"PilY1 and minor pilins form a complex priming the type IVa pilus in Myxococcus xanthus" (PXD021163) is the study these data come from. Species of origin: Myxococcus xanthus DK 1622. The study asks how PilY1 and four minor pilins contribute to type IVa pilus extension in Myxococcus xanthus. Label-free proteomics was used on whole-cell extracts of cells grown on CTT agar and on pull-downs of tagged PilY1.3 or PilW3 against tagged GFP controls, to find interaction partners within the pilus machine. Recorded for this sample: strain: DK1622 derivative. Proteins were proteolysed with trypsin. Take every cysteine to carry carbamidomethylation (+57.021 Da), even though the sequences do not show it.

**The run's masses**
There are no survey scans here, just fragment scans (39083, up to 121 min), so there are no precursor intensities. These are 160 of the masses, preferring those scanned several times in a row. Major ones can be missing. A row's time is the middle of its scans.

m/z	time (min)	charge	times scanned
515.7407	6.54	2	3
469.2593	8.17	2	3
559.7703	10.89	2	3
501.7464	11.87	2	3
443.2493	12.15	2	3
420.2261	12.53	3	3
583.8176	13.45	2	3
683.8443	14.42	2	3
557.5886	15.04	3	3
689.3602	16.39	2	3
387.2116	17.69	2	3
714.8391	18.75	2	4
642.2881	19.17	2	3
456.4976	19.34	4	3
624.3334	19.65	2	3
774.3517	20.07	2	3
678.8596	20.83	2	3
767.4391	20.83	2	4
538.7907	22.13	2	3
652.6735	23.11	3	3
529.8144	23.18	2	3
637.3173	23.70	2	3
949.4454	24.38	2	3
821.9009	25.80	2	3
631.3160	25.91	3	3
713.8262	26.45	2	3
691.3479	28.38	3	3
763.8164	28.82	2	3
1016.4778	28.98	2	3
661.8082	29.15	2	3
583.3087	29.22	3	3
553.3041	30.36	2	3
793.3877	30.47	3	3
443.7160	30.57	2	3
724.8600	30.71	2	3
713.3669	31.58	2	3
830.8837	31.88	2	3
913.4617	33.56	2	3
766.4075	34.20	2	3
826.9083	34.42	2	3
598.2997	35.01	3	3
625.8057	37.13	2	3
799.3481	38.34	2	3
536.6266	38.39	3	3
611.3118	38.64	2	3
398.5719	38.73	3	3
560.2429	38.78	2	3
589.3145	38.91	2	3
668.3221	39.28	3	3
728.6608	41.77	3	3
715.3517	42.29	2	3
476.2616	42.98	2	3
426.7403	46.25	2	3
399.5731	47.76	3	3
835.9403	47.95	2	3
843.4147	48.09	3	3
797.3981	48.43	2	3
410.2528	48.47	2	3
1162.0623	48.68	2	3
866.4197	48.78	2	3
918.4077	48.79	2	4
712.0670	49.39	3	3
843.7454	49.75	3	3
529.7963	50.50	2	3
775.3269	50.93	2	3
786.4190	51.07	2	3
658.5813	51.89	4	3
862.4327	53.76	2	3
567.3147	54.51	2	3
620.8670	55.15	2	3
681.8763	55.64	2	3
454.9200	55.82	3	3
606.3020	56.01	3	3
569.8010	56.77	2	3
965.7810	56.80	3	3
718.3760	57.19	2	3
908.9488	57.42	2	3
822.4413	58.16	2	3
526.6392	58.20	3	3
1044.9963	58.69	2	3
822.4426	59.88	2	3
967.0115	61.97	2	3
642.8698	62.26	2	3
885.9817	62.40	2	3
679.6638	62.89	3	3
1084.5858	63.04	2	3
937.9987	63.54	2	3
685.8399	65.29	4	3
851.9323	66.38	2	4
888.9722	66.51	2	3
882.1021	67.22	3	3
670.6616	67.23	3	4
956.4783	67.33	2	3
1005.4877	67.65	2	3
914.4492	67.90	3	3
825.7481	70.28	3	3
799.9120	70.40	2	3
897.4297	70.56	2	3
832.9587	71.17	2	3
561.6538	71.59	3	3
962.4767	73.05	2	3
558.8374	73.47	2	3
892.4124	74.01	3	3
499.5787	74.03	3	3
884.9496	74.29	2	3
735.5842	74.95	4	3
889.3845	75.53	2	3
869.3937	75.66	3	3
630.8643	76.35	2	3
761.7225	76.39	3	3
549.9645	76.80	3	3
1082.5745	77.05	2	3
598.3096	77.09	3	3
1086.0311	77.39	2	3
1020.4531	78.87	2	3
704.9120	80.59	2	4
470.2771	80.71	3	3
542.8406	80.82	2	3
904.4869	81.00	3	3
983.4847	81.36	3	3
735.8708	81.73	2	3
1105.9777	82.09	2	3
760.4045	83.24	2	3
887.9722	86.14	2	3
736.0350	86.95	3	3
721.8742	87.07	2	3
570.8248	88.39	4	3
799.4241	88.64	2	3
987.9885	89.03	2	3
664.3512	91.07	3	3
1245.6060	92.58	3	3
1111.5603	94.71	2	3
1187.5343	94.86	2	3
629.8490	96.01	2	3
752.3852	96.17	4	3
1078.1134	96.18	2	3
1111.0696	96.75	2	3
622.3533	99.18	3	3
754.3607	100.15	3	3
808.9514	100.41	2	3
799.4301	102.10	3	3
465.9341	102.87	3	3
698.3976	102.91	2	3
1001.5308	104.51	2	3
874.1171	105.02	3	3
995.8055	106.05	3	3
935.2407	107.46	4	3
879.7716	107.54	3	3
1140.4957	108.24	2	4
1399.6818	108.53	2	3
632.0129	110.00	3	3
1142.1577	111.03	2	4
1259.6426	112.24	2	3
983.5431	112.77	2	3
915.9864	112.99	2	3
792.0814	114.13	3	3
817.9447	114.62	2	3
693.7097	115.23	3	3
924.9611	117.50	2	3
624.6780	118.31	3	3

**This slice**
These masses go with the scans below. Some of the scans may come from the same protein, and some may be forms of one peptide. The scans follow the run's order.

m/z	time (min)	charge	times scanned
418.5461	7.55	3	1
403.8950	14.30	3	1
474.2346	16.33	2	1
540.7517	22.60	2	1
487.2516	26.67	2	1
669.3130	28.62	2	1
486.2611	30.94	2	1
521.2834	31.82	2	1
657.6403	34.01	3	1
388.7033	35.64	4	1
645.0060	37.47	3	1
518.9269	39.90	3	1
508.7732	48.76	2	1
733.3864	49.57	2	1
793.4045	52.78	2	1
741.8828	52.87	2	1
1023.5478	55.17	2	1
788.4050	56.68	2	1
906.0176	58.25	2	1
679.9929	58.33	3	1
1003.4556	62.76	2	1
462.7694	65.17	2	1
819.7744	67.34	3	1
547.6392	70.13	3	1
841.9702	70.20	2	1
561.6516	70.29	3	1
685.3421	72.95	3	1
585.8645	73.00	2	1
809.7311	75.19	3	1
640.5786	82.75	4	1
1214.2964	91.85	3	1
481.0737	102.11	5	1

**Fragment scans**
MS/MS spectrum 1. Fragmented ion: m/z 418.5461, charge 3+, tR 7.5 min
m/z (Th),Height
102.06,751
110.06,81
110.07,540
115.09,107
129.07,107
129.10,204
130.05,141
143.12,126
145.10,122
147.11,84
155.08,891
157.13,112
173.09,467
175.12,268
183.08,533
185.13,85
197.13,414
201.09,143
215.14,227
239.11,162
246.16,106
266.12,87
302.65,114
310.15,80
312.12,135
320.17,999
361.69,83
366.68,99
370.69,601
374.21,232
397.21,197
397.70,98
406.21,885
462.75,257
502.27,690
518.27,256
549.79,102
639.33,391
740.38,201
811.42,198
Suggested sequence: EAEIATHQQAR (confidence 99%)
From: ABC transporter, ATP-binding protein (MXAN_3986, Q1D5A7)
Fragment annotation: 102.06 -> a1, 110.07 -> immonium H, 157.13 -> internal-IA-28, 173.09 -> a2, 175.12 -> y1, 183.08 -> b2-18, 185.13 -> internal-IA, 201.09 -> b2, 239.11 -> internal-TH, 246.16 -> y2, 266.12 -> internal-HQ, 310.15 -> internal-ATH, 312.12 -> b3-18, 320.17 -> y5(2+), 361.69 -> y6-18(2+), 370.69 -> y6(2+), 374.21 -> y3, 397.21 -> y7-18(2+), 406.21 -> y7(2+), 462.75 -> y8(2+), 502.27 -> y4, 518.27 -> y9-18(2+), 639.33 -> y5, 740.38 -> y6, 811.42 -> y7

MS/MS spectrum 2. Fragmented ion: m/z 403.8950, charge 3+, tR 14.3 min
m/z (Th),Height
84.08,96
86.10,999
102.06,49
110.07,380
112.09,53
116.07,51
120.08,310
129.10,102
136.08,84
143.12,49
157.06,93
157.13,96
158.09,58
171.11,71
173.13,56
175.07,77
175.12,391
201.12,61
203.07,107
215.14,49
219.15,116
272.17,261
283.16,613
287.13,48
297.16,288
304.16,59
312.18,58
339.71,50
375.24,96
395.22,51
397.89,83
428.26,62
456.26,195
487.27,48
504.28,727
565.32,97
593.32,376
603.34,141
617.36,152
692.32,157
Suggested sequence: LRGEHLTVER (confidence 99%)
From: histidine kinase (MXAN_6688, Q1CXR8)
Fragment annotation: 86.10 -> immonium L/I, 102.06 -> immonium E, 110.07 -> immonium H, 112.09 -> immonium R-17, 158.09 -> y1-17, 173.13 -> internal-TV-28, 175.12 -> y1, 201.12 -> internal-TV, 215.14 -> internal-LT, 287.13 -> y2-17, 297.16 -> b5(2+), 304.16 -> y2, 395.22 -> b7-18(2+), 397.89 -> prec-18(3+), 428.26 -> a4, 456.26 -> b4, 504.28 -> y4, 565.32 -> a5, 593.32 -> b5, 617.36 -> y5

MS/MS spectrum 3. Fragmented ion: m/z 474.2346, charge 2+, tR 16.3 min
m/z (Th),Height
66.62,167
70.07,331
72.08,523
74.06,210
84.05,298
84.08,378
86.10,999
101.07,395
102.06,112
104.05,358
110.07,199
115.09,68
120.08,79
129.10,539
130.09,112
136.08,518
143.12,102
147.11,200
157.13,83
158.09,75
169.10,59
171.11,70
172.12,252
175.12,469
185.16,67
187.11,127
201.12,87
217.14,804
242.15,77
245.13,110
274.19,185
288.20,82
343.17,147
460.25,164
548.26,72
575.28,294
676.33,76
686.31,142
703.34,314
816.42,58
Suggested sequence: MLQDGEVR (confidence 99%)
From: Sigma-54 dependent DNA-binding response regulator (MXAN_5853, Q1D033)
Fragment annotation: 72.08 -> immonium V, 84.05 -> immonium E-18, 86.10 -> immonium L/I, 101.07 -> immonium Q, 102.06 -> immonium E, 104.05 -> immonium M, 158.09 -> y1-17, 175.12 -> y1, 217.14 -> a2, 242.15 -> internal-LQ, 245.13 -> b2, 274.19 -> y2, 343.17 -> y6-18(2+), 460.25 -> y4, 575.28 -> y5, 686.31 -> y6-17, 703.34 -> y6, 816.42 -> y7

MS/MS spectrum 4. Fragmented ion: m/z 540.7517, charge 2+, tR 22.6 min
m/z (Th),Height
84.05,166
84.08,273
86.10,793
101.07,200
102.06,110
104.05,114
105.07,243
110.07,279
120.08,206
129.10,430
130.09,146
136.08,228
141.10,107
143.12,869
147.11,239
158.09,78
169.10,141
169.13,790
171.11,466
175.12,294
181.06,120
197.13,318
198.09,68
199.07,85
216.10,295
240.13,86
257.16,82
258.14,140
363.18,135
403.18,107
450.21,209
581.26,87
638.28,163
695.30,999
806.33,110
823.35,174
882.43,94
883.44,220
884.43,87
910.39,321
Suggested sequence: GLSQGGMSGMR (confidence 99%)
From: histidine kinase (MXAN_6855, Q1CXA1)
Fragment annotation: 84.05 -> immonium Q-17, 86.10 -> immonium L/I, 101.07 -> immonium Q, 104.05 -> immonium M, 143.12 -> a2, 158.09 -> y1-17, 171.11 -> b2, 175.12 -> y1, 198.09 -> internal-SQ-18, 216.10 -> internal-SQ, 240.13 -> b3-18, 258.14 -> b3, 363.18 -> y3, 403.18 -> y8-18(2+), 450.21 -> y4, 581.26 -> y5, 638.28 -> y6, 695.30 -> y7, 806.33 -> y8-17, 823.35 -> y8, 910.39 -> y9

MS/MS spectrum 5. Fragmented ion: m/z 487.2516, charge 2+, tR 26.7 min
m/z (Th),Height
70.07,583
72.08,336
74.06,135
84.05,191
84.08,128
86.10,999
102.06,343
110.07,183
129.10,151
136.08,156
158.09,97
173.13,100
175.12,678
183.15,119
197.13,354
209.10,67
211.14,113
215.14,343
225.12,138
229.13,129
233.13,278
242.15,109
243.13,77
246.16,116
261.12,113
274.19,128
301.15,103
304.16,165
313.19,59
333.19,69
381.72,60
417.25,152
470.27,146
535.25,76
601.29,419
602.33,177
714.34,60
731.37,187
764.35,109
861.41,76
Suggested sequence: ELENALER (confidence 70%) / ELENAIER (confidence 30%)
Leucine and isoleucine cannot be told apart here.
From: Sigma-54 dependent DNA-binding response regulator (MXAN_5853, Q1D033)
Fragment annotation, assuming the first: 84.05 -> immonium E-18, 86.10 -> immonium L/I, 102.06 -> a1, 158.09 -> y1-17, 175.12 -> y1, 215.14 -> a2, 225.12 -> b2-18, 243.13 -> b2, 304.16 -> y2, 417.25 -> y3, 470.27 -> y4-18, 602.33 -> y5, 714.34 -> y6-17, 731.37 -> y6

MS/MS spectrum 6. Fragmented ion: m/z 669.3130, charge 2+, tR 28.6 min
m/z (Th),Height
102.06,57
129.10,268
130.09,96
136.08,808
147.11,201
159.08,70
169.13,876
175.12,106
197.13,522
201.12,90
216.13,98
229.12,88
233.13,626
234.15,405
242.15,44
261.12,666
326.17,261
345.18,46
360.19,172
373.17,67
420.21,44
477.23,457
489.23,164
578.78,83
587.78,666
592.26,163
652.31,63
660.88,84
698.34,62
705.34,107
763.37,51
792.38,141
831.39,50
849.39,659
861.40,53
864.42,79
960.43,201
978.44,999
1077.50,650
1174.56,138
Suggested sequence: YPVEGSLDGGESK (confidence 99%)
From: Suppressor of fused-like domain-containing protein (MXAN_0315, Q1DFH8)
Fragment annotation: 102.06 -> immonium E, 129.10 -> y1-18, 130.09 -> y1-17, 136.08 -> immonium Y, 147.11 -> y1, 169.13 -> internal-PV-28, 197.13 -> internal-PV, 201.12 -> internal-SL, 216.13 -> y2-18, 229.12 -> internal-VE, 233.13 -> a2, 234.15 -> y2, 261.12 -> b2, 326.17 -> internal-PVE, 345.18 -> y3-18, 360.19 -> b3, 373.17 -> internal-VEGS, 420.21 -> y4, 477.23 -> y5, 489.23 -> b4, 578.78 -> y12-18(2+), 587.78 -> y12(2+), 592.26 -> y6, 705.34 -> y7, 792.38 -> y8, 831.39 -> y9-18, 849.39 -> y9, 861.40 -> b8, 960.43 -> y10-18, 978.44 -> y10, 1077.50 -> y11, 1174.56 -> y12

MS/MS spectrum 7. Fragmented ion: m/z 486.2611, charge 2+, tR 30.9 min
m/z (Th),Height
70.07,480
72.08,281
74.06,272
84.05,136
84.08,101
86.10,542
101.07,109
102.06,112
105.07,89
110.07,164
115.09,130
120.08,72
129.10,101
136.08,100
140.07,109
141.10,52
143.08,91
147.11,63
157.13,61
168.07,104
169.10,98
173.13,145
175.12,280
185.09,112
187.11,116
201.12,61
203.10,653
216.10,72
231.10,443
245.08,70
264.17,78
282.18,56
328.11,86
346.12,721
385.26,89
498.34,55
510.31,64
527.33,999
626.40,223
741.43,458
Suggested sequence: TEDVPALAR (confidence 99%)
From: Sigma-54 dependent DNA-binding response regulator (MXAN_5853, Q1D033)
Fragment annotation: 70.07 -> immonium P, 72.08 -> immonium V, 74.06 -> a1, 84.05 -> immonium E-18, 86.10 -> immonium L/I, 102.06 -> immonium E, 141.10 -> internal-PA-28, 169.10 -> internal-PA, 175.12 -> y1, 203.10 -> a2, 231.10 -> b2, 245.08 -> internal-ED, 264.17 -> y5(2+), 282.18 -> internal-PAL, 328.11 -> b3-18, 346.12 -> b3, 510.31 -> y5-17, 527.33 -> y5, 626.40 -> y6, 741.43 -> y7

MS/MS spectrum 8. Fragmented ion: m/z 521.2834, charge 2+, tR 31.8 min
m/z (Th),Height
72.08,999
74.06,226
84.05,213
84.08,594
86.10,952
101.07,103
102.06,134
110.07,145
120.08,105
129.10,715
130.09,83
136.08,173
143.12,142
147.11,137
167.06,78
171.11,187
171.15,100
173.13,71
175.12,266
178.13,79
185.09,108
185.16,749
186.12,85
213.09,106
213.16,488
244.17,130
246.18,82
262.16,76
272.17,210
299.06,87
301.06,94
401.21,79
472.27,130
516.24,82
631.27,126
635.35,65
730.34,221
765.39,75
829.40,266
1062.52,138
Suggested sequence: VLVVDDEPR (confidence 99%)
From: histidine kinase (MXAN_6855, Q1CXA1)
Fragment annotation: 72.08 -> immonium V, 84.05 -> immonium E-18, 86.10 -> immonium L/I, 102.06 -> immonium E, 175.12 -> y1, 185.16 -> a2, 213.16 -> b2, 272.17 -> y2, 401.21 -> y3, 516.24 -> y4, 631.27 -> y5, 730.34 -> y6, 829.40 -> y7

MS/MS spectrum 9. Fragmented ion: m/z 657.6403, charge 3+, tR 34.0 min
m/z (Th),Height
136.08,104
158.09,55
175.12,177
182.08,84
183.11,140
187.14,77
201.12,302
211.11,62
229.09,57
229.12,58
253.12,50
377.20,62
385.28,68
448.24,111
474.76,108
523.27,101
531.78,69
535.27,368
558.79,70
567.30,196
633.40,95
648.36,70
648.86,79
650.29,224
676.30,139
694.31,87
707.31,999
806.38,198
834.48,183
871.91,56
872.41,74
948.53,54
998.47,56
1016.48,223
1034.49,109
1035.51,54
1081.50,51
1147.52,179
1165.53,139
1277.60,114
Suggested sequence: EVEQAHPVSGMVGN(deam)SAAMR (confidence 99%)
From: Sigma-54 dependent DNA-binding response regulator (MXAN_5853, Q1D033)
Fragment annotation: 158.09 -> y1-17, 175.12 -> y1, 201.12 -> a2, 211.11 -> b2-18, 229.12 -> b2, 377.20 -> y3, 448.24 -> y4, 535.27 -> y5, 650.29 -> y6, 676.30 -> b6-18, 694.31 -> b6, 707.31 -> y7, 806.38 -> y8, 871.91 -> y17(2+), 872.41 -> y17(2+) iso1, 1016.48 -> b10-18, 1034.49 -> b10, 1147.52 -> b11-18, 1165.53 -> b11, 1277.60 -> y13

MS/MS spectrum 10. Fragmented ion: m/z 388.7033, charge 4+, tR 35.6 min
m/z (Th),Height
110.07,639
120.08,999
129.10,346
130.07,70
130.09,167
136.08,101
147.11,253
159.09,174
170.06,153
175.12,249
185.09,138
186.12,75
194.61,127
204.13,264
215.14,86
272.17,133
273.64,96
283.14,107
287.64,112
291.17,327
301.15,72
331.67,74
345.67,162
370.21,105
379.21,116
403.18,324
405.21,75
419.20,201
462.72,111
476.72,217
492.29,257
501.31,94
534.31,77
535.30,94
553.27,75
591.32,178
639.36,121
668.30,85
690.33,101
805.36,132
Suggested sequence: DPSRPDHFVLPSGK (confidence 99%)
From: Suppressor of fused-like domain-containing protein (MXAN_0315, Q1DFH8)
Fragment annotation: 110.07 -> immonium H, 120.08 -> immonium F, 129.10 -> y1-18, 130.09 -> y1-17, 147.11 -> y1, 185.09 -> a2, 186.12 -> y2-18, 194.61 -> y4(2+), 204.13 -> y2, 291.17 -> y3, 370.21 -> y4-18, 403.18 -> b7(2+), 476.72 -> b8(2+), 501.31 -> y5, 553.27 -> b5, 668.30 -> b6, 690.33 -> internal-PSRPDH, 805.36 -> b7

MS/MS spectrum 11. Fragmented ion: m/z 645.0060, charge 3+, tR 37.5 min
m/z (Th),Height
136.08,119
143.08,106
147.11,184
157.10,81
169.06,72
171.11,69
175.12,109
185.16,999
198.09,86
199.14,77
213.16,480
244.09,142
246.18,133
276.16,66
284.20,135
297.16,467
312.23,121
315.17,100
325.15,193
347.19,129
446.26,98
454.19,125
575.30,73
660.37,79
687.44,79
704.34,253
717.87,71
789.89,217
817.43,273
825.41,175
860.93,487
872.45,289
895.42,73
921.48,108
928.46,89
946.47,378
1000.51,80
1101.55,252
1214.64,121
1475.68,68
Suggested sequence: LVAAGSGYITQPDREEVK (confidence 99%)
From: Suppressor of fused-like domain-containing protein (MXAN_0315, Q1DFH8)
Fragment annotation: 136.08 -> immonium Y, 143.08 -> internal-AA, 147.11 -> y1, 171.11 -> internal-VA, 185.16 -> a2, 213.16 -> b2, 246.18 -> y2, 284.20 -> b3, 660.37 -> y5, 717.87 -> y12(2+), 789.89 -> y14(2+), 825.41 -> y15(2+), 860.93 -> y16(2+), 872.45 -> y7, 1000.51 -> y8, 1101.55 -> y9, 1214.64 -> y10
Another precursor seems to contribute: EGGVEIEEVAEK [z=2] - 244.09 -> b3, 276.16 -> y2, 347.19 -> y3, 446.26 -> y4, 575.30 -> y5, 704.34 -> y6, 817.43 -> y7, 946.47 -> y8

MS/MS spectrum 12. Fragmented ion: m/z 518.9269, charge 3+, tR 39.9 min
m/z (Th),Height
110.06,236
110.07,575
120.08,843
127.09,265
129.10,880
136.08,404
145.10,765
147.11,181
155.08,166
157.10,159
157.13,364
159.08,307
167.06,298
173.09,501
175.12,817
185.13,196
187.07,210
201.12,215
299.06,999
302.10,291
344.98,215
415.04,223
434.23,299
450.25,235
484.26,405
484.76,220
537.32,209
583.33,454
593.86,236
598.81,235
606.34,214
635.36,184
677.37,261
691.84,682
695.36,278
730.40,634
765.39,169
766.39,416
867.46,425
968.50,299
Suggested sequence: ATGEDITHFVATHR (confidence 99%)
From: histidine kinase (MXAN_6855, Q1CXA1)
Fragment annotation: 110.07 -> immonium H, 120.08 -> immonium F, 145.10 -> a2, 155.08 -> b2-18, 159.08 -> internal-TG, 173.09 -> b2, 175.12 -> y1, 187.07 -> internal-GE, 302.10 -> internal-GED, 434.23 -> y7(2+), 484.26 -> y4, 484.76 -> y8(2+), 583.33 -> y5, 598.81 -> y10(2+), 691.84 -> y12(2+), 730.40 -> y6, 867.46 -> y7, 968.50 -> y8

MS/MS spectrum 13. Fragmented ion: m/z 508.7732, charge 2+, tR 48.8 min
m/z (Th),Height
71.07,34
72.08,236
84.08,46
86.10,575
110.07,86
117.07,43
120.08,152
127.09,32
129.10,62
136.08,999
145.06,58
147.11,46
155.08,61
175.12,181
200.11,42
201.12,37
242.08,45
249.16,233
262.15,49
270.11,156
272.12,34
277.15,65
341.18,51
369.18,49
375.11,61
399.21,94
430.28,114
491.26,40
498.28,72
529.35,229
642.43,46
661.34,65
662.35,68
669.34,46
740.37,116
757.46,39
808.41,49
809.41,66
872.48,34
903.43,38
Suggested sequence: GSDDIVAALR (confidence 99%)
From: histidine kinase (MXAN_6688, Q1CXR8)
Fragment annotation: 72.08 -> immonium V, 86.10 -> immonium L/I, 117.07 -> a2, 145.06 -> b2, 175.12 -> y1, 242.08 -> b3-18, 375.11 -> b4, 430.28 -> y4, 529.35 -> y5, 642.43 -> y6, 757.46 -> y7, 872.48 -> y8

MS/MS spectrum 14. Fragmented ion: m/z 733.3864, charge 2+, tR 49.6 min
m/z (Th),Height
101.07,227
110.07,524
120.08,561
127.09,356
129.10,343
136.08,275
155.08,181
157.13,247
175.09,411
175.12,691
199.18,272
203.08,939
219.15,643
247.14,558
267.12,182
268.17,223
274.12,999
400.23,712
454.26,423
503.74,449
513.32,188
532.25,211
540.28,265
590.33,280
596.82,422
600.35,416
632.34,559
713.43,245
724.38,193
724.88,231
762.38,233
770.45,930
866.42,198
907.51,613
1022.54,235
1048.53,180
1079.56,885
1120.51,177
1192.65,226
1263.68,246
Suggested sequence: AMALGDHGLSLPQR (confidence 99%)
From: histidine kinase (MXAN_6688, Q1CXR8)
Fragment annotation: 101.07 -> immonium Q, 110.07 -> immonium H, 175.09 -> a2, 175.12 -> y1, 203.08 -> b2, 274.12 -> b3, 400.23 -> y3, 454.26 -> y8(2+), 513.32 -> y4, 540.28 -> y10(2+), 596.82 -> y11(2+), 600.35 -> y5, 632.34 -> y12(2+), 713.43 -> y6, 724.38 -> prec-18(2+), 724.88 -> prec-17(2+), 770.45 -> y7, 866.42 -> b9, 907.51 -> y8, 1022.54 -> y9, 1048.53 -> b11-18, 1079.56 -> y10, 1192.65 -> y11, 1263.68 -> y12

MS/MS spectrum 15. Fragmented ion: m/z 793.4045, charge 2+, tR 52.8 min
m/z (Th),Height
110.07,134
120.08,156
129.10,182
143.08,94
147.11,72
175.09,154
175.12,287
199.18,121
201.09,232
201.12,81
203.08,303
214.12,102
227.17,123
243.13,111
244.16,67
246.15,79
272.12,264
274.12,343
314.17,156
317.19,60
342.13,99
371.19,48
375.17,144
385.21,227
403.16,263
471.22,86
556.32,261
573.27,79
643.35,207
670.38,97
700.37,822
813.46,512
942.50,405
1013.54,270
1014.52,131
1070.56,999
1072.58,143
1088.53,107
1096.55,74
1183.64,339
Suggested sequence: MAAELGAELGSPAAAAR (confidence 99%)
From: histidine kinase (MXAN_6688, Q1CXR8)
Fragment annotation: 143.08 -> internal-AA, 175.09 -> a2, 175.12 -> y1, 201.09 -> internal-AE, 203.08 -> b2, 214.12 -> internal-AAA, 243.13 -> internal-EL, 246.15 -> y2, 272.12 -> internal-AAE, 274.12 -> b3, 314.17 -> internal-AEL, 317.19 -> y3, 371.19 -> internal-AELG, 375.17 -> a4, 385.21 -> internal-AAEL, 403.16 -> b4, 556.32 -> y6, 573.27 -> b6, 643.35 -> y7, 700.37 -> y8, 813.46 -> y9, 942.50 -> y10, 1013.54 -> y11, 1070.56 -> y12, 1183.64 -> y13

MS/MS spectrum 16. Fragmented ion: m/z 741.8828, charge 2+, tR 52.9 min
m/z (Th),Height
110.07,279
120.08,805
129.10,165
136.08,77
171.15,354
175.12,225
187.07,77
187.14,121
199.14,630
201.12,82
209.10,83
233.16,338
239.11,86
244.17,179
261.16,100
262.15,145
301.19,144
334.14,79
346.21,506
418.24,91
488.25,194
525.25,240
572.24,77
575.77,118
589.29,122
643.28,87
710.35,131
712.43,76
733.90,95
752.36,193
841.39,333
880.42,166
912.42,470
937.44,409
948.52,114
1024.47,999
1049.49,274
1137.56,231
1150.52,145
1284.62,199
Suggested sequence: VVFISGGAYTPESR (confidence 99%)
From: histidine kinase (MXAN_6855, Q1CXA1)
Fragment annotation: 120.08 -> immonium F, 136.08 -> immonium Y, 171.15 -> a2, 175.12 -> y1, 199.14 -> b2, 201.12 -> internal-IS, 233.16 -> internal-FI-28, 261.16 -> internal-FI, 262.15 -> y2, 346.21 -> b3, 488.25 -> y4, 589.29 -> y5, 752.36 -> y6, 880.42 -> y8, 937.44 -> y9, 1024.47 -> y10, 1137.56 -> y11, 1284.62 -> y12

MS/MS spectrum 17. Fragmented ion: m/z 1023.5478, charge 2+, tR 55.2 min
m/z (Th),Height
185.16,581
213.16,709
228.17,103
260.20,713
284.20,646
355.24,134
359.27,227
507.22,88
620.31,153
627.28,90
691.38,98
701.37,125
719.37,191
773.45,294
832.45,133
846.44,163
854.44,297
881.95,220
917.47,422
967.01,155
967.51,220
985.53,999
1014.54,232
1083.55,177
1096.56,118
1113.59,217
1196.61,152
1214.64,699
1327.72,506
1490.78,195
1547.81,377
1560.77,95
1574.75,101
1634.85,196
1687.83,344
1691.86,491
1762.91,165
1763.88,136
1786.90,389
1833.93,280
Relative to scan 11, this peptide measures about 113.08 Da heavier. The peaks in common include that scan's b2 and b3. Shifted by that mass: that scan's y1 to 260.20 (y2 here), y2 to 359.27 (y3 here), y5 to 773.45 (y6 here), y7 to 985.53 (y8 here), y8 to 1113.59 (y9 here).
Suggested sequence: LVAAGSGYITQPDREEVKL (confidence 99%)
From: Suppressor of fused-like domain-containing protein (MXAN_0315, Q1DFH8)
Fragment annotation: 185.16 -> a2, 213.16 -> b2, 228.17 -> internal-VK, 260.20 -> y2, 284.20 -> b3, 355.24 -> b4, 359.27 -> y3, 627.28 -> internal-PDREE, 691.38 -> a8, 701.37 -> b8-18, 719.37 -> b8, 773.45 -> y6, 832.45 -> b9, 846.44 -> y15(2+), 881.95 -> y16(2+), 917.47 -> y17(2+), 967.01 -> y18(2+), 967.51 -> y18(2+) iso1, 985.53 -> y8, 1014.54 -> prec-18(2+), 1096.56 -> y9-17, 1113.59 -> y9, 1214.64 -> y10, 1327.72 -> y11, 1490.78 -> y12, 1547.81 -> y13, 1634.85 -> y14, 1687.83 -> b16, 1691.86 -> y15, 1762.91 -> y16, 1786.90 -> b17, 1833.93 -> y17

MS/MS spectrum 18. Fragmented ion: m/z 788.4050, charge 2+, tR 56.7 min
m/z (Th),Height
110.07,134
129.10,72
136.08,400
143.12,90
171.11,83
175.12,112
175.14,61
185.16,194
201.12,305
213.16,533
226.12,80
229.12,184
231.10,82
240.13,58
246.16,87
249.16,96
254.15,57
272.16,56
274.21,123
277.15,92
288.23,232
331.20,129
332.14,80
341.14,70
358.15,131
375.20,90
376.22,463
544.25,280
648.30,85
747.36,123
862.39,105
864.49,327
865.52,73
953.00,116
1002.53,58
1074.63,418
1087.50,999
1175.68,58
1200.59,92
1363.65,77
Suggested sequence: VLYLPQDVSADEAR (confidence 99%)
From: ABC transporter, ATP-binding protein (MXAN_3986, Q1D5A7)
Fragment annotation: 136.08 -> immonium Y, 175.12 -> y1, 185.16 -> a2, 213.16 -> b2, 226.12 -> internal-PQ, 246.16 -> y2, 249.16 -> internal-LY-28, 277.15 -> internal-LY, 341.14 -> internal-PQD, 375.20 -> y3, 376.22 -> b3, 544.25 -> y10(2+), 648.30 -> y6, 747.36 -> y7, 862.39 -> y8, 1087.50 -> y10, 1200.59 -> y11, 1363.65 -> y12
Another precursor seems to contribute: AVTETPIPVAPEPVR [z=2] - 171.11 -> b2, 272.16 -> b3, 864.49 -> y8, 1074.63 -> y10, 1175.68 -> y11

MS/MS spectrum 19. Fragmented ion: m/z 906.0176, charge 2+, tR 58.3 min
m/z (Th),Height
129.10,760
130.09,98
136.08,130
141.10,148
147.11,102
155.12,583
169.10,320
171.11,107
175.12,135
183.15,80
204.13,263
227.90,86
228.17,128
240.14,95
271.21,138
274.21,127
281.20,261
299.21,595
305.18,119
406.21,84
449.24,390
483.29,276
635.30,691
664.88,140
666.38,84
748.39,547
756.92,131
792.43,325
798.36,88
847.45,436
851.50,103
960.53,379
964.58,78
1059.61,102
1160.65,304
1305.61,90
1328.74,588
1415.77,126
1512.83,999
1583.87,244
Suggested sequence: KVAPSPATVLVLGESGTGK (confidence 99%)
From: Sigma-54 dependent DNA-binding response regulator (MXAN_5853, Q1D033)
Fragment annotation: 129.10 -> y1-18, 130.09 -> y1-17, 141.10 -> internal-AP-28, 147.11 -> y1, 169.10 -> internal-AP, 171.11 -> internal-VA, 204.13 -> y2, 228.17 -> b2, 271.21 -> a3, 281.20 -> b3-18, 299.21 -> b3, 305.18 -> y3, 449.24 -> y5, 483.29 -> b5, 635.30 -> y7, 664.88 -> y14(2+), 748.39 -> y8, 756.92 -> y16(2+), 792.43 -> y17(2+), 847.45 -> y9, 851.50 -> b9, 960.53 -> y10, 964.58 -> b10, 1059.61 -> y11, 1160.65 -> y12, 1328.74 -> y14, 1415.77 -> y15, 1512.83 -> y16, 1583.87 -> y17

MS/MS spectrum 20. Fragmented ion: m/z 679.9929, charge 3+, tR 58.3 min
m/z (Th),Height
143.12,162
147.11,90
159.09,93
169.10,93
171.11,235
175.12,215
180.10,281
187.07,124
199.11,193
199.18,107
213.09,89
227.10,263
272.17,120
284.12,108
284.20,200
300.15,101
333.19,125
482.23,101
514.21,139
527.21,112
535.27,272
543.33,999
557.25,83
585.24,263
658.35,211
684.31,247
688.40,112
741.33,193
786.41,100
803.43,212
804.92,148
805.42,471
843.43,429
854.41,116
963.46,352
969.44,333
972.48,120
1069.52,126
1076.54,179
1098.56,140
Suggested sequence: DFNHAVGLDPEGQDPLSAR (confidence 99%)
From: Tetratricopeptide repeat protein (MXAN_2461, Q1D9J2)
Fragment annotation: 143.12 -> internal-AV-28, 171.11 -> internal-AV, 175.12 -> y1, 187.07 -> internal-EG, 199.11 -> internal-PE-28, 213.09 -> internal-DP, 227.10 -> internal-PE, 272.17 -> y5(2+), 284.12 -> internal-PEG, 333.19 -> y3, 514.21 -> b4, 527.21 -> internal-PEGQD, 535.27 -> y10(2+), 543.33 -> y5, 557.25 -> a5, 585.24 -> b5, 658.35 -> y6, 684.31 -> b6, 741.33 -> b7, 786.41 -> y7, 843.43 -> y8, 854.41 -> b8, 969.44 -> b9, 972.48 -> y9, 1069.52 -> y10

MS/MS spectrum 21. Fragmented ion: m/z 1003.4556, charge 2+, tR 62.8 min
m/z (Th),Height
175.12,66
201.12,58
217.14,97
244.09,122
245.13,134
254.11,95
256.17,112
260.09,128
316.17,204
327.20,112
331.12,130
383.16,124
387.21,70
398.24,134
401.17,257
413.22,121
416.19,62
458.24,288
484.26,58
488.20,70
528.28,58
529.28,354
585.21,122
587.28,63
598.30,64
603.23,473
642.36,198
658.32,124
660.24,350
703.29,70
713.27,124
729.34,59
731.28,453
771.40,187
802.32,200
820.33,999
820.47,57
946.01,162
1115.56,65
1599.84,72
Suggested sequence: MLAAAALESAEGAPSSESDGAA (confidence 90%)
From: Tetratricopeptide repeat protein (MXAN_2461, Q1D9J2)
Fragment annotation: 217.14 -> a2, 244.09 -> internal-DGA, 245.13 -> b2, 256.17 -> internal-LAA, 260.09 -> internal-SDG, 316.17 -> b3, 327.20 -> internal-LAAA, 331.12 -> internal-SDGA, 387.21 -> b4, 401.17 -> internal-PSSE, 458.24 -> b5, 488.20 -> internal-PSSES, 529.28 -> b6, 603.23 -> internal-PSSESD, 642.36 -> b7, 771.40 -> b8, 802.32 -> y9-18, 820.33 -> y9

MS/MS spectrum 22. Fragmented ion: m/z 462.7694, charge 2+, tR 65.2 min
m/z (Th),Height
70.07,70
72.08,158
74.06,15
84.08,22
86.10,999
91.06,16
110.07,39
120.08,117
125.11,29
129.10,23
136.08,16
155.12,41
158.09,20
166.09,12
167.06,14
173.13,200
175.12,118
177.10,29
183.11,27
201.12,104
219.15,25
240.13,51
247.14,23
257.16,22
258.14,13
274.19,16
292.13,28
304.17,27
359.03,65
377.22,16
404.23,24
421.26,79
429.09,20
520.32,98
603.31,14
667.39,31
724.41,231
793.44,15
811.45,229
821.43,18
Suggested sequence: LSGFVFVR (confidence 99%)
From: Suppressor of fused-like domain-containing protein (MXAN_0315, Q1DFH8)
Fragment annotation: 72.08 -> immonium V, 86.10 -> immonium L/I, 120.08 -> immonium F, 158.09 -> y1-17, 173.13 -> a2, 175.12 -> y1, 183.11 -> b2-18, 201.12 -> b2, 219.15 -> internal-FV-28, 240.13 -> b3-18, 247.14 -> internal-FV, 257.16 -> y2-17, 258.14 -> b3, 274.19 -> y2, 292.13 -> internal-SGF, 304.17 -> internal-GFV, 404.23 -> y3-17, 421.26 -> y3, 520.32 -> y4, 667.39 -> y5, 724.41 -> y6, 793.44 -> y7-18, 811.45 -> y7

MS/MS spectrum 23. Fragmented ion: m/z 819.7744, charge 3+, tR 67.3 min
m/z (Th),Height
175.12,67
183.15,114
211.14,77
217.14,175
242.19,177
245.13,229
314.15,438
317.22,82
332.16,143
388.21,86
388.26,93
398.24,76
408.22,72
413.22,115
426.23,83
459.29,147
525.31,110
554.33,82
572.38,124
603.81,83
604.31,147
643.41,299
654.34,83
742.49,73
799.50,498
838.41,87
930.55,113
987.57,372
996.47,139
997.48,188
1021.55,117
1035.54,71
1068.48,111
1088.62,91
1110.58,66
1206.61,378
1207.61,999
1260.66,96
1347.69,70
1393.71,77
Suggested sequence: LKPGGTIVENTSGNTGMGVALAAAVK with an M+1 precursor (confidence 90%)
From: Cystathionine beta-synthase (MXAN_2041, Q1DAQ3)
Fragment annotation: 242.19 -> b2, 317.22 -> y3, 388.26 -> y4, 426.23 -> internal-PGGTI, 459.29 -> y5, 525.31 -> internal-PGGTIV, 554.33 -> b6, 572.38 -> y6, 643.41 -> y7, 742.49 -> y8, 799.50 -> y9, 930.55 -> y10, 987.57 -> y11, 1088.62 -> y12

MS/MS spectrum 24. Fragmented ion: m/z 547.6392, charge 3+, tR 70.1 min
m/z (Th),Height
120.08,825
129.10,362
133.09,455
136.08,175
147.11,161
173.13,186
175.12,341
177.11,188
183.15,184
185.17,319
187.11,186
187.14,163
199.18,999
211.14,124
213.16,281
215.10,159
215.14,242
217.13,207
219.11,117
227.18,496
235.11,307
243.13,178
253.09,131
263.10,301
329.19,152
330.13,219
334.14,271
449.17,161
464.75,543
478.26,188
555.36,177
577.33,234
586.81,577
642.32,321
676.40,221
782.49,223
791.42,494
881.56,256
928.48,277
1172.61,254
Suggested sequence: LLLEPFHDVVTTTR (confidence 99%)
From: histidine kinase (MXAN_6855, Q1CXA1)
Fragment annotation: 120.08 -> immonium F, 175.12 -> y1, 187.11 -> internal-DV-28, 199.18 -> a2, 215.10 -> internal-DV, 215.14 -> internal-LE-28, 227.18 -> b2, 243.13 -> internal-LE, 253.09 -> internal-HD, 464.75 -> y8(2+), 478.26 -> y4, 577.33 -> y5, 586.81 -> y10(2+), 642.32 -> y11-18(2+), 676.40 -> y6, 791.42 -> y7, 928.48 -> y8, 1172.61 -> y10

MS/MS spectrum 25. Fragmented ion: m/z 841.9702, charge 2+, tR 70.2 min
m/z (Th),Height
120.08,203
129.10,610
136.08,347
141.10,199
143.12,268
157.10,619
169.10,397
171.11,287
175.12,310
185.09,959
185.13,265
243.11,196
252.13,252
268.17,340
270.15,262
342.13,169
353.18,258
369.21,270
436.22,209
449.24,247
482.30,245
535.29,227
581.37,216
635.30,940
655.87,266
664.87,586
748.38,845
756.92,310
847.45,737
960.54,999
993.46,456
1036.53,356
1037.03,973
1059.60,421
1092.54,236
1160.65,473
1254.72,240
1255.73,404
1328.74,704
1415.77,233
Relative to scan 19, the neutral mass is about 128.09 Da lighter. Shared peaks include that scan's y9, y10, y11, y12, y14, y14(2+), y15 and y16(2+). Moved by the same mass: scan 19's b3 to 171.11 (b2 here).
Suggested sequence: VAPSPATVLVLGESGTGK (confidence 99%)
From: Sigma-54 dependent DNA-binding response regulator (MXAN_5853, Q1D033)
Fragment annotation: 129.10 -> y1-18, 141.10 -> internal-AP-28, 143.12 -> a2, 157.10 -> internal-PS-28, 169.10 -> internal-AP, 171.11 -> b2, 185.09 -> internal-PS, 252.13 -> internal-PAT-18, 268.17 -> b3, 270.15 -> internal-PAT, 353.18 -> internal-APSP, 369.21 -> internal-PATV, 449.24 -> y5, 482.30 -> internal-PATVL, 581.37 -> internal-PATVLV, 635.30 -> y7, 655.87 -> y14-18(2+), 664.87 -> y14(2+), 748.38 -> y8, 756.92 -> y16(2+), 847.45 -> y9, 960.54 -> y10, 1059.60 -> y11, 1160.65 -> y12, 1328.74 -> y14, 1415.77 -> y15

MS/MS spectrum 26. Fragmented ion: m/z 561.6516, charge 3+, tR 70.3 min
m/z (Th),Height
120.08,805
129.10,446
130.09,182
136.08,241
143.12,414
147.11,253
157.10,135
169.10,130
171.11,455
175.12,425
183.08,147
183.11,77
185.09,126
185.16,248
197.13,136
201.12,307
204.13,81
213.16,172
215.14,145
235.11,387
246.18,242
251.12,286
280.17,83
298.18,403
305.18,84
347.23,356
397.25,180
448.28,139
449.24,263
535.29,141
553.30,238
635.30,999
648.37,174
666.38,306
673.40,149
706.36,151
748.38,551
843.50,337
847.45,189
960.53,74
The same neutral mass as scan 25, at another charge and at about the same time. Recurring here: that scan's b2, y5, y7, y8 and y9.
Suggested sequence: VAPSPATVLVLGESGTGK (confidence 99%)
From: Sigma-54 dependent DNA-binding response regulator (MXAN_5853, Q1D033)
Fragment annotation: 129.10 -> y1-18, 130.09 -> y1-17, 143.12 -> a2, 147.11 -> y1, 171.11 -> b2, 204.13 -> y2, 305.18 -> y3, 449.24 -> y5, 553.30 -> internal-PSPATV, 635.30 -> y7, 748.38 -> y8, 847.45 -> y9

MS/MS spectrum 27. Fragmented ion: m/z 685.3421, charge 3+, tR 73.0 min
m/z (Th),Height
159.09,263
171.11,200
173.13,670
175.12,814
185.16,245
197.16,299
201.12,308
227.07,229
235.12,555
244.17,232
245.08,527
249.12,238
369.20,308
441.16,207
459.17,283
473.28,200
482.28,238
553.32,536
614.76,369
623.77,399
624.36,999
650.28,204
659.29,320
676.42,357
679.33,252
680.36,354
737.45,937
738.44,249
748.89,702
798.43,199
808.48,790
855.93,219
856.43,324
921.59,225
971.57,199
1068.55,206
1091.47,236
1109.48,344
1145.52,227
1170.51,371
Suggested sequence: EDVDVHDGLEHALAALGHR (confidence 99%)
From: histidine kinase (MXAN_6688, Q1CXR8)
Fragment annotation: 171.11 -> internal-GL, 175.12 -> y1, 227.07 -> b2-18, 245.08 -> b2, 369.20 -> y3, 441.16 -> b4-18, 459.17 -> b4, 473.28 -> y9(2+), 482.28 -> y4, 553.32 -> y5, 614.76 -> b11-18(2+), 623.77 -> b11(2+), 624.36 -> y6, 650.28 -> b12-18(2+), 659.29 -> b12(2+), 679.33 -> prec-18(3+), 680.36 -> y13(2+), 737.45 -> y7, 748.89 -> y14(2+), 798.43 -> y15(2+), 808.48 -> y8, 855.93 -> y16(2+), 856.43 -> y16(2+) iso1, 1091.47 -> b10-18, 1109.48 -> b10

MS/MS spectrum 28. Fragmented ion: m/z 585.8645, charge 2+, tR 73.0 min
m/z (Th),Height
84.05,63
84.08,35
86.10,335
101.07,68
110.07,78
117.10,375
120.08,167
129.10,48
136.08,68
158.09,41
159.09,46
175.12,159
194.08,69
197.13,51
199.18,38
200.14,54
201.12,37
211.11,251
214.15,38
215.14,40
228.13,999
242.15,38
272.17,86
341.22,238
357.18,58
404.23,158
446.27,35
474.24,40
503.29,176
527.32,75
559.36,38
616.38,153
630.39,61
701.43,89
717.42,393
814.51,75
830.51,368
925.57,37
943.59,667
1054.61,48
Suggested sequence: VQLLTLVGATR (confidence 99%)
From: Suppressor of fused-like domain-containing protein (MXAN_0315, Q1DFH8)
Fragment annotation: 84.05 -> immonium Q-17, 86.10 -> immonium L/I, 101.07 -> immonium Q, 158.09 -> y1-17, 175.12 -> y1, 197.13 -> internal-LT-18, 200.14 -> a2, 211.11 -> b2-17, 214.15 -> internal-QL-28, 215.14 -> internal-LT, 228.13 -> b2, 242.15 -> internal-QL, 341.22 -> b3, 404.23 -> y4, 503.29 -> y5, 527.32 -> y10-18(2+), 616.38 -> y6, 717.42 -> y7, 830.51 -> y8, 943.59 -> y9

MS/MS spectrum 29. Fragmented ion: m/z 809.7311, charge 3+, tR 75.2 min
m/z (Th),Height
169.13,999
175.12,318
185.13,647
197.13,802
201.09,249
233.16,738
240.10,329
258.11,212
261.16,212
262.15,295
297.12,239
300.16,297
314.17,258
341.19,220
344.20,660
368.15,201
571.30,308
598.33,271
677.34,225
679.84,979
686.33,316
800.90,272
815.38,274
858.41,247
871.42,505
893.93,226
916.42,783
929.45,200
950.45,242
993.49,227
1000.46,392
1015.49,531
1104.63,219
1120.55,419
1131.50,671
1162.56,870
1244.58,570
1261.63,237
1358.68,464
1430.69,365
Suggested sequence: IAEQGAAADGLSVIMEGHTQWSR (confidence 99%)
From: histidine kinase (MXAN_6688, Q1CXR8)
Fragment annotation: 175.12 -> y1, 185.13 -> b2, 258.11 -> internal-AAD, 262.15 -> y2, 314.17 -> b3, 677.34 -> y5, 800.90 -> y14(2+), 858.41 -> y15(2+), 871.42 -> y7, 893.93 -> y16(2+), 929.45 -> y17(2+), 993.49 -> y19(2+), 1000.46 -> y8, 1131.50 -> y9, 1244.58 -> y10, 1430.69 -> y12

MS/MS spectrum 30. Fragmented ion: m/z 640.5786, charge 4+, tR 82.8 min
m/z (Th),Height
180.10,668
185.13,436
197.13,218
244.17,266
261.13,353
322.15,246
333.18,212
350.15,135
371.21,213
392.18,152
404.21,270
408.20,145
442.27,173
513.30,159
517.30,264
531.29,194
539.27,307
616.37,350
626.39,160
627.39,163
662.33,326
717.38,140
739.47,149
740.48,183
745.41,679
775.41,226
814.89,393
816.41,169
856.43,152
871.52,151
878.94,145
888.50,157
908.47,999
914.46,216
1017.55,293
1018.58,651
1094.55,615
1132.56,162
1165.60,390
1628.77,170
Suggested sequence: LGAVDYIAKPFDHDELLMQVER (confidence 90%)
From: Sigma-54 dependent DNA-binding response regulator (MXAN_5853, Q1D033)
Fragment annotation: 531.29 -> y4, 662.33 -> y5, 775.41 -> y6, 814.89 -> y13(2+), 878.94 -> y14(2+), 888.50 -> y7, 914.46 -> y15(2+), 1132.56 -> y9, 1628.77 -> y13
Another precursor seems to contribute: IAWYEVLAGEK [z=2] - 185.13 -> b2, 333.18 -> y3, 371.21 -> b3, 404.21 -> y4, 517.30 -> y5, 616.37 -> y6, 745.41 -> y7, 908.47 -> y8, 1094.55 -> y9, 1165.60 -> y10

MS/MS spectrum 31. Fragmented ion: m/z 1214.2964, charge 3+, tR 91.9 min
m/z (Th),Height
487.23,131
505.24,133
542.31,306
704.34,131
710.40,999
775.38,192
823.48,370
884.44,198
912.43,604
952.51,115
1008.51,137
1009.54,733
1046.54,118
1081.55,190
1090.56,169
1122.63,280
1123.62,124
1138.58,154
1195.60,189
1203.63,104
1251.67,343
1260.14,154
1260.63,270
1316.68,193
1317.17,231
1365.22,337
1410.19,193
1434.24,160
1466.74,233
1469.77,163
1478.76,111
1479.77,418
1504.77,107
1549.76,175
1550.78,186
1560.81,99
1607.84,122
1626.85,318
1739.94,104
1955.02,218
Suggested sequence: GAFTGAQAAHPGLVEAAHGGTLFLDEIGELPAPAQAR (confidence 90%)
From: Sigma-54 dependent DNA-binding response regulator (MXAN_5853, Q1D033)
Fragment annotation: 487.23 -> b6-18, 505.24 -> b6, 542.31 -> y5, 704.34 -> b8, 710.40 -> y7, 775.38 -> b9, 823.48 -> y8, 884.44 -> a10, 912.43 -> b10, 952.51 -> y9, 1009.54 -> y10, 1046.54 -> y20(2+), 1081.55 -> b23(2+), 1122.63 -> y11, 1195.60 -> b25(2+), 1251.67 -> y12, 1260.14 -> b26(2+), 1260.63 -> b14-18, 1316.68 -> b27(2+), 1365.22 -> y27(2+), 1478.76 -> b16, 1479.77 -> y14, 1504.77 -> y30(2+), 1549.76 -> b17, 1626.85 -> y15, 1739.94 -> y16, 1955.02 -> y19

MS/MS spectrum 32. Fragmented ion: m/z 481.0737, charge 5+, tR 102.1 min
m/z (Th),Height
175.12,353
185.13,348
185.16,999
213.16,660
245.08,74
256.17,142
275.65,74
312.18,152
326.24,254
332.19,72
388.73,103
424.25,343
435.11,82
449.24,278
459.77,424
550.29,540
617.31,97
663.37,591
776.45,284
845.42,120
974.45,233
Suggested sequence: LVLAPPHTPSLDELAALLTHHR (confidence 90%)
From: Non-ribosomal peptide synthetase (MXAN_3618, Q1D6B8)
Fragment annotation: 175.12 -> y1, 185.13 -> internal-LA, 185.16 -> a2, 213.16 -> b2, 245.08 -> internal-DE, 256.17 -> internal-LAA, 275.65 -> y4(2+), 312.18 -> y2, 326.24 -> b3, 332.19 -> y5(2+), 388.73 -> y6(2+), 424.25 -> y7(2+), 449.24 -> y3, 459.77 -> y8(2+), 550.29 -> y4, 617.31 -> internal-PPHTPS, 663.37 -> y5, 776.45 -> y6

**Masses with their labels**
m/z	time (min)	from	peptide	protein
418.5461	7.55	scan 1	EAEIATHQQAR	ABC transporter, ATP-binding protein (Q1D5A7)
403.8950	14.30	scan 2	LRGEHLTVER	histidine kinase (Q1CXR8)
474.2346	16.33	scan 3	MLQDGEVR	Sigma-54 dependent DNA-binding response regulator (Q1D033)
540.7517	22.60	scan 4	GLSQGGMSGMR	histidine kinase (Q1CXA1)
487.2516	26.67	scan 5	ELENALER (I or L uncertain)	Sigma-54 dependent DNA-binding response regulator (Q1D033)
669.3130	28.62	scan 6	YPVEGSLDGGESK	Suppressor of fused-like domain-containing protein (Q1DFH8)
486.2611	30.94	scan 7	TEDVPALAR	Sigma-54 dependent DNA-binding response regulator (Q1D033)
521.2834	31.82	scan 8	VLVVDDEPR	histidine kinase (Q1CXA1)
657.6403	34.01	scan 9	EVEQAHPVSGMVGN(deam)SAAMR	Sigma-54 dependent DNA-binding response regulator (Q1D033)
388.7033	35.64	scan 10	DPSRPDHFVLPSGK	Suppressor of fused-like domain-containing protein (Q1DFH8)
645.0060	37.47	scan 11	LVAAGSGYITQPDREEVK	Suppressor of fused-like domain-containing protein (Q1DFH8)
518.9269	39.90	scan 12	ATGEDITHFVATHR	histidine kinase (Q1CXA1)
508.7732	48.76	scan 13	GSDDIVAALR	histidine kinase (Q1CXR8)
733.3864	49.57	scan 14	AMALGDHGLSLPQR	histidine kinase (Q1CXR8)
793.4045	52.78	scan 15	MAAELGAELGSPAAAAR	histidine kinase (Q1CXR8)
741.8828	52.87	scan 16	VVFISGGAYTPESR	histidine kinase (Q1CXA1)
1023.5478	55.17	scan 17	LVAAGSGYITQPDREEVKL	Suppressor of fused-like domain-containing protein (Q1DFH8)
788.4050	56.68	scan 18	VLYLPQDVSADEAR	ABC transporter, ATP-binding protein (Q1D5A7)
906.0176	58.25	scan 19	KVAPSPATVLVLGESGTGK	Sigma-54 dependent DNA-binding response regulator (Q1D033)
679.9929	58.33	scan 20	DFNHAVGLDPEGQDPLSAR	Tetratricopeptide repeat protein (Q1D9J2)
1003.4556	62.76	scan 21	MLAAAALESAEGAPSSESDGAA	Tetratricopeptide repeat protein (Q1D9J2)
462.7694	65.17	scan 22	LSGFVFVR	Suppressor of fused-like domain-containing protein (Q1DFH8)
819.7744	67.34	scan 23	LKPGGTIVENTSGNTGMGVALAAAVK with an M+1 precursor	Cystathionine beta-synthase (Q1DAQ3)
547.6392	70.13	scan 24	LLLEPFHDVVTTTR	histidine kinase (Q1CXA1)
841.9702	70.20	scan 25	VAPSPATVLVLGESGTGK	Sigma-54 dependent DNA-binding response regulator (Q1D033)
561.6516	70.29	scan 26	VAPSPATVLVLGESGTGK	Sigma-54 dependent DNA-binding response regulator (Q1D033)
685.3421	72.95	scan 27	EDVDVHDGLEHALAALGHR	histidine kinase (Q1CXR8)
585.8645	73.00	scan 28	VQLLTLVGATR	Suppressor of fused-like domain-containing protein (Q1DFH8)
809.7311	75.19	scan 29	IAEQGAAADGLSVIMEGHTQWSR	histidine kinase (Q1CXR8)
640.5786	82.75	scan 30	LGAVDYIAKPFDHDELLMQVER	Sigma-54 dependent DNA-binding response regulator (Q1D033)
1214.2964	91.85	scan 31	GAFTGAQAAHPGLVEAAHGGTLFLDEIGELPAPAQAR	Sigma-54 dependent DNA-binding response regulator (Q1D033)
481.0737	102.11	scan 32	LVLAPPHTPSLDELAALLTHHR	Non-ribosomal peptide synthetase (Q1D6B8)

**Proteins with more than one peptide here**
- Scans 1 and 18: 2 peptides of ABC transporter, ATP-binding protein (MXAN_3986, Q1D5A7). These scans cover residues 207-217 and 371-384 of its 500 residues.
- Scans 2, 13, 14, 15, 27 and 29: 6 peptides of histidine kinase (MXAN_6688, Q1CXR8). These scans cover residues 2-11, 42-64, 154-170, 187-200 and 319-347 of its 462 residues.
- Scans 3, 5, 7, 9, 19, 25, 26, 30 and 31: 8 peptides of Sigma-54 dependent DNA-binding response regulator (MXAN_5853, Q1D033). These scans cover residues 90-111, 128-146, 154-172, 213-249, 253-260, 313-321 and 357-364 of its 460 residues.
- Scans 4, 8, 12, 16 and 24: 5 peptides of histidine kinase (MXAN_6855, Q1CXA1). These scans cover residues 418-431, 480-490, 701-709, 716-729 and 775-788 of its 842 residues.
- Scans 6, 10, 11, 17, 22 and 28: 6 peptides of Suppressor of fused-like domain-containing protein (MXAN_0315, Q1DFH8). These scans cover residues 147-192 and 210-228 of its 228 residues.
- Scans 20 and 21: 2 peptides of Tetratricopeptide repeat protein (MXAN_2461, Q1D9J2). These scans cover residues 188-206 and 209-230 of its 230 residues.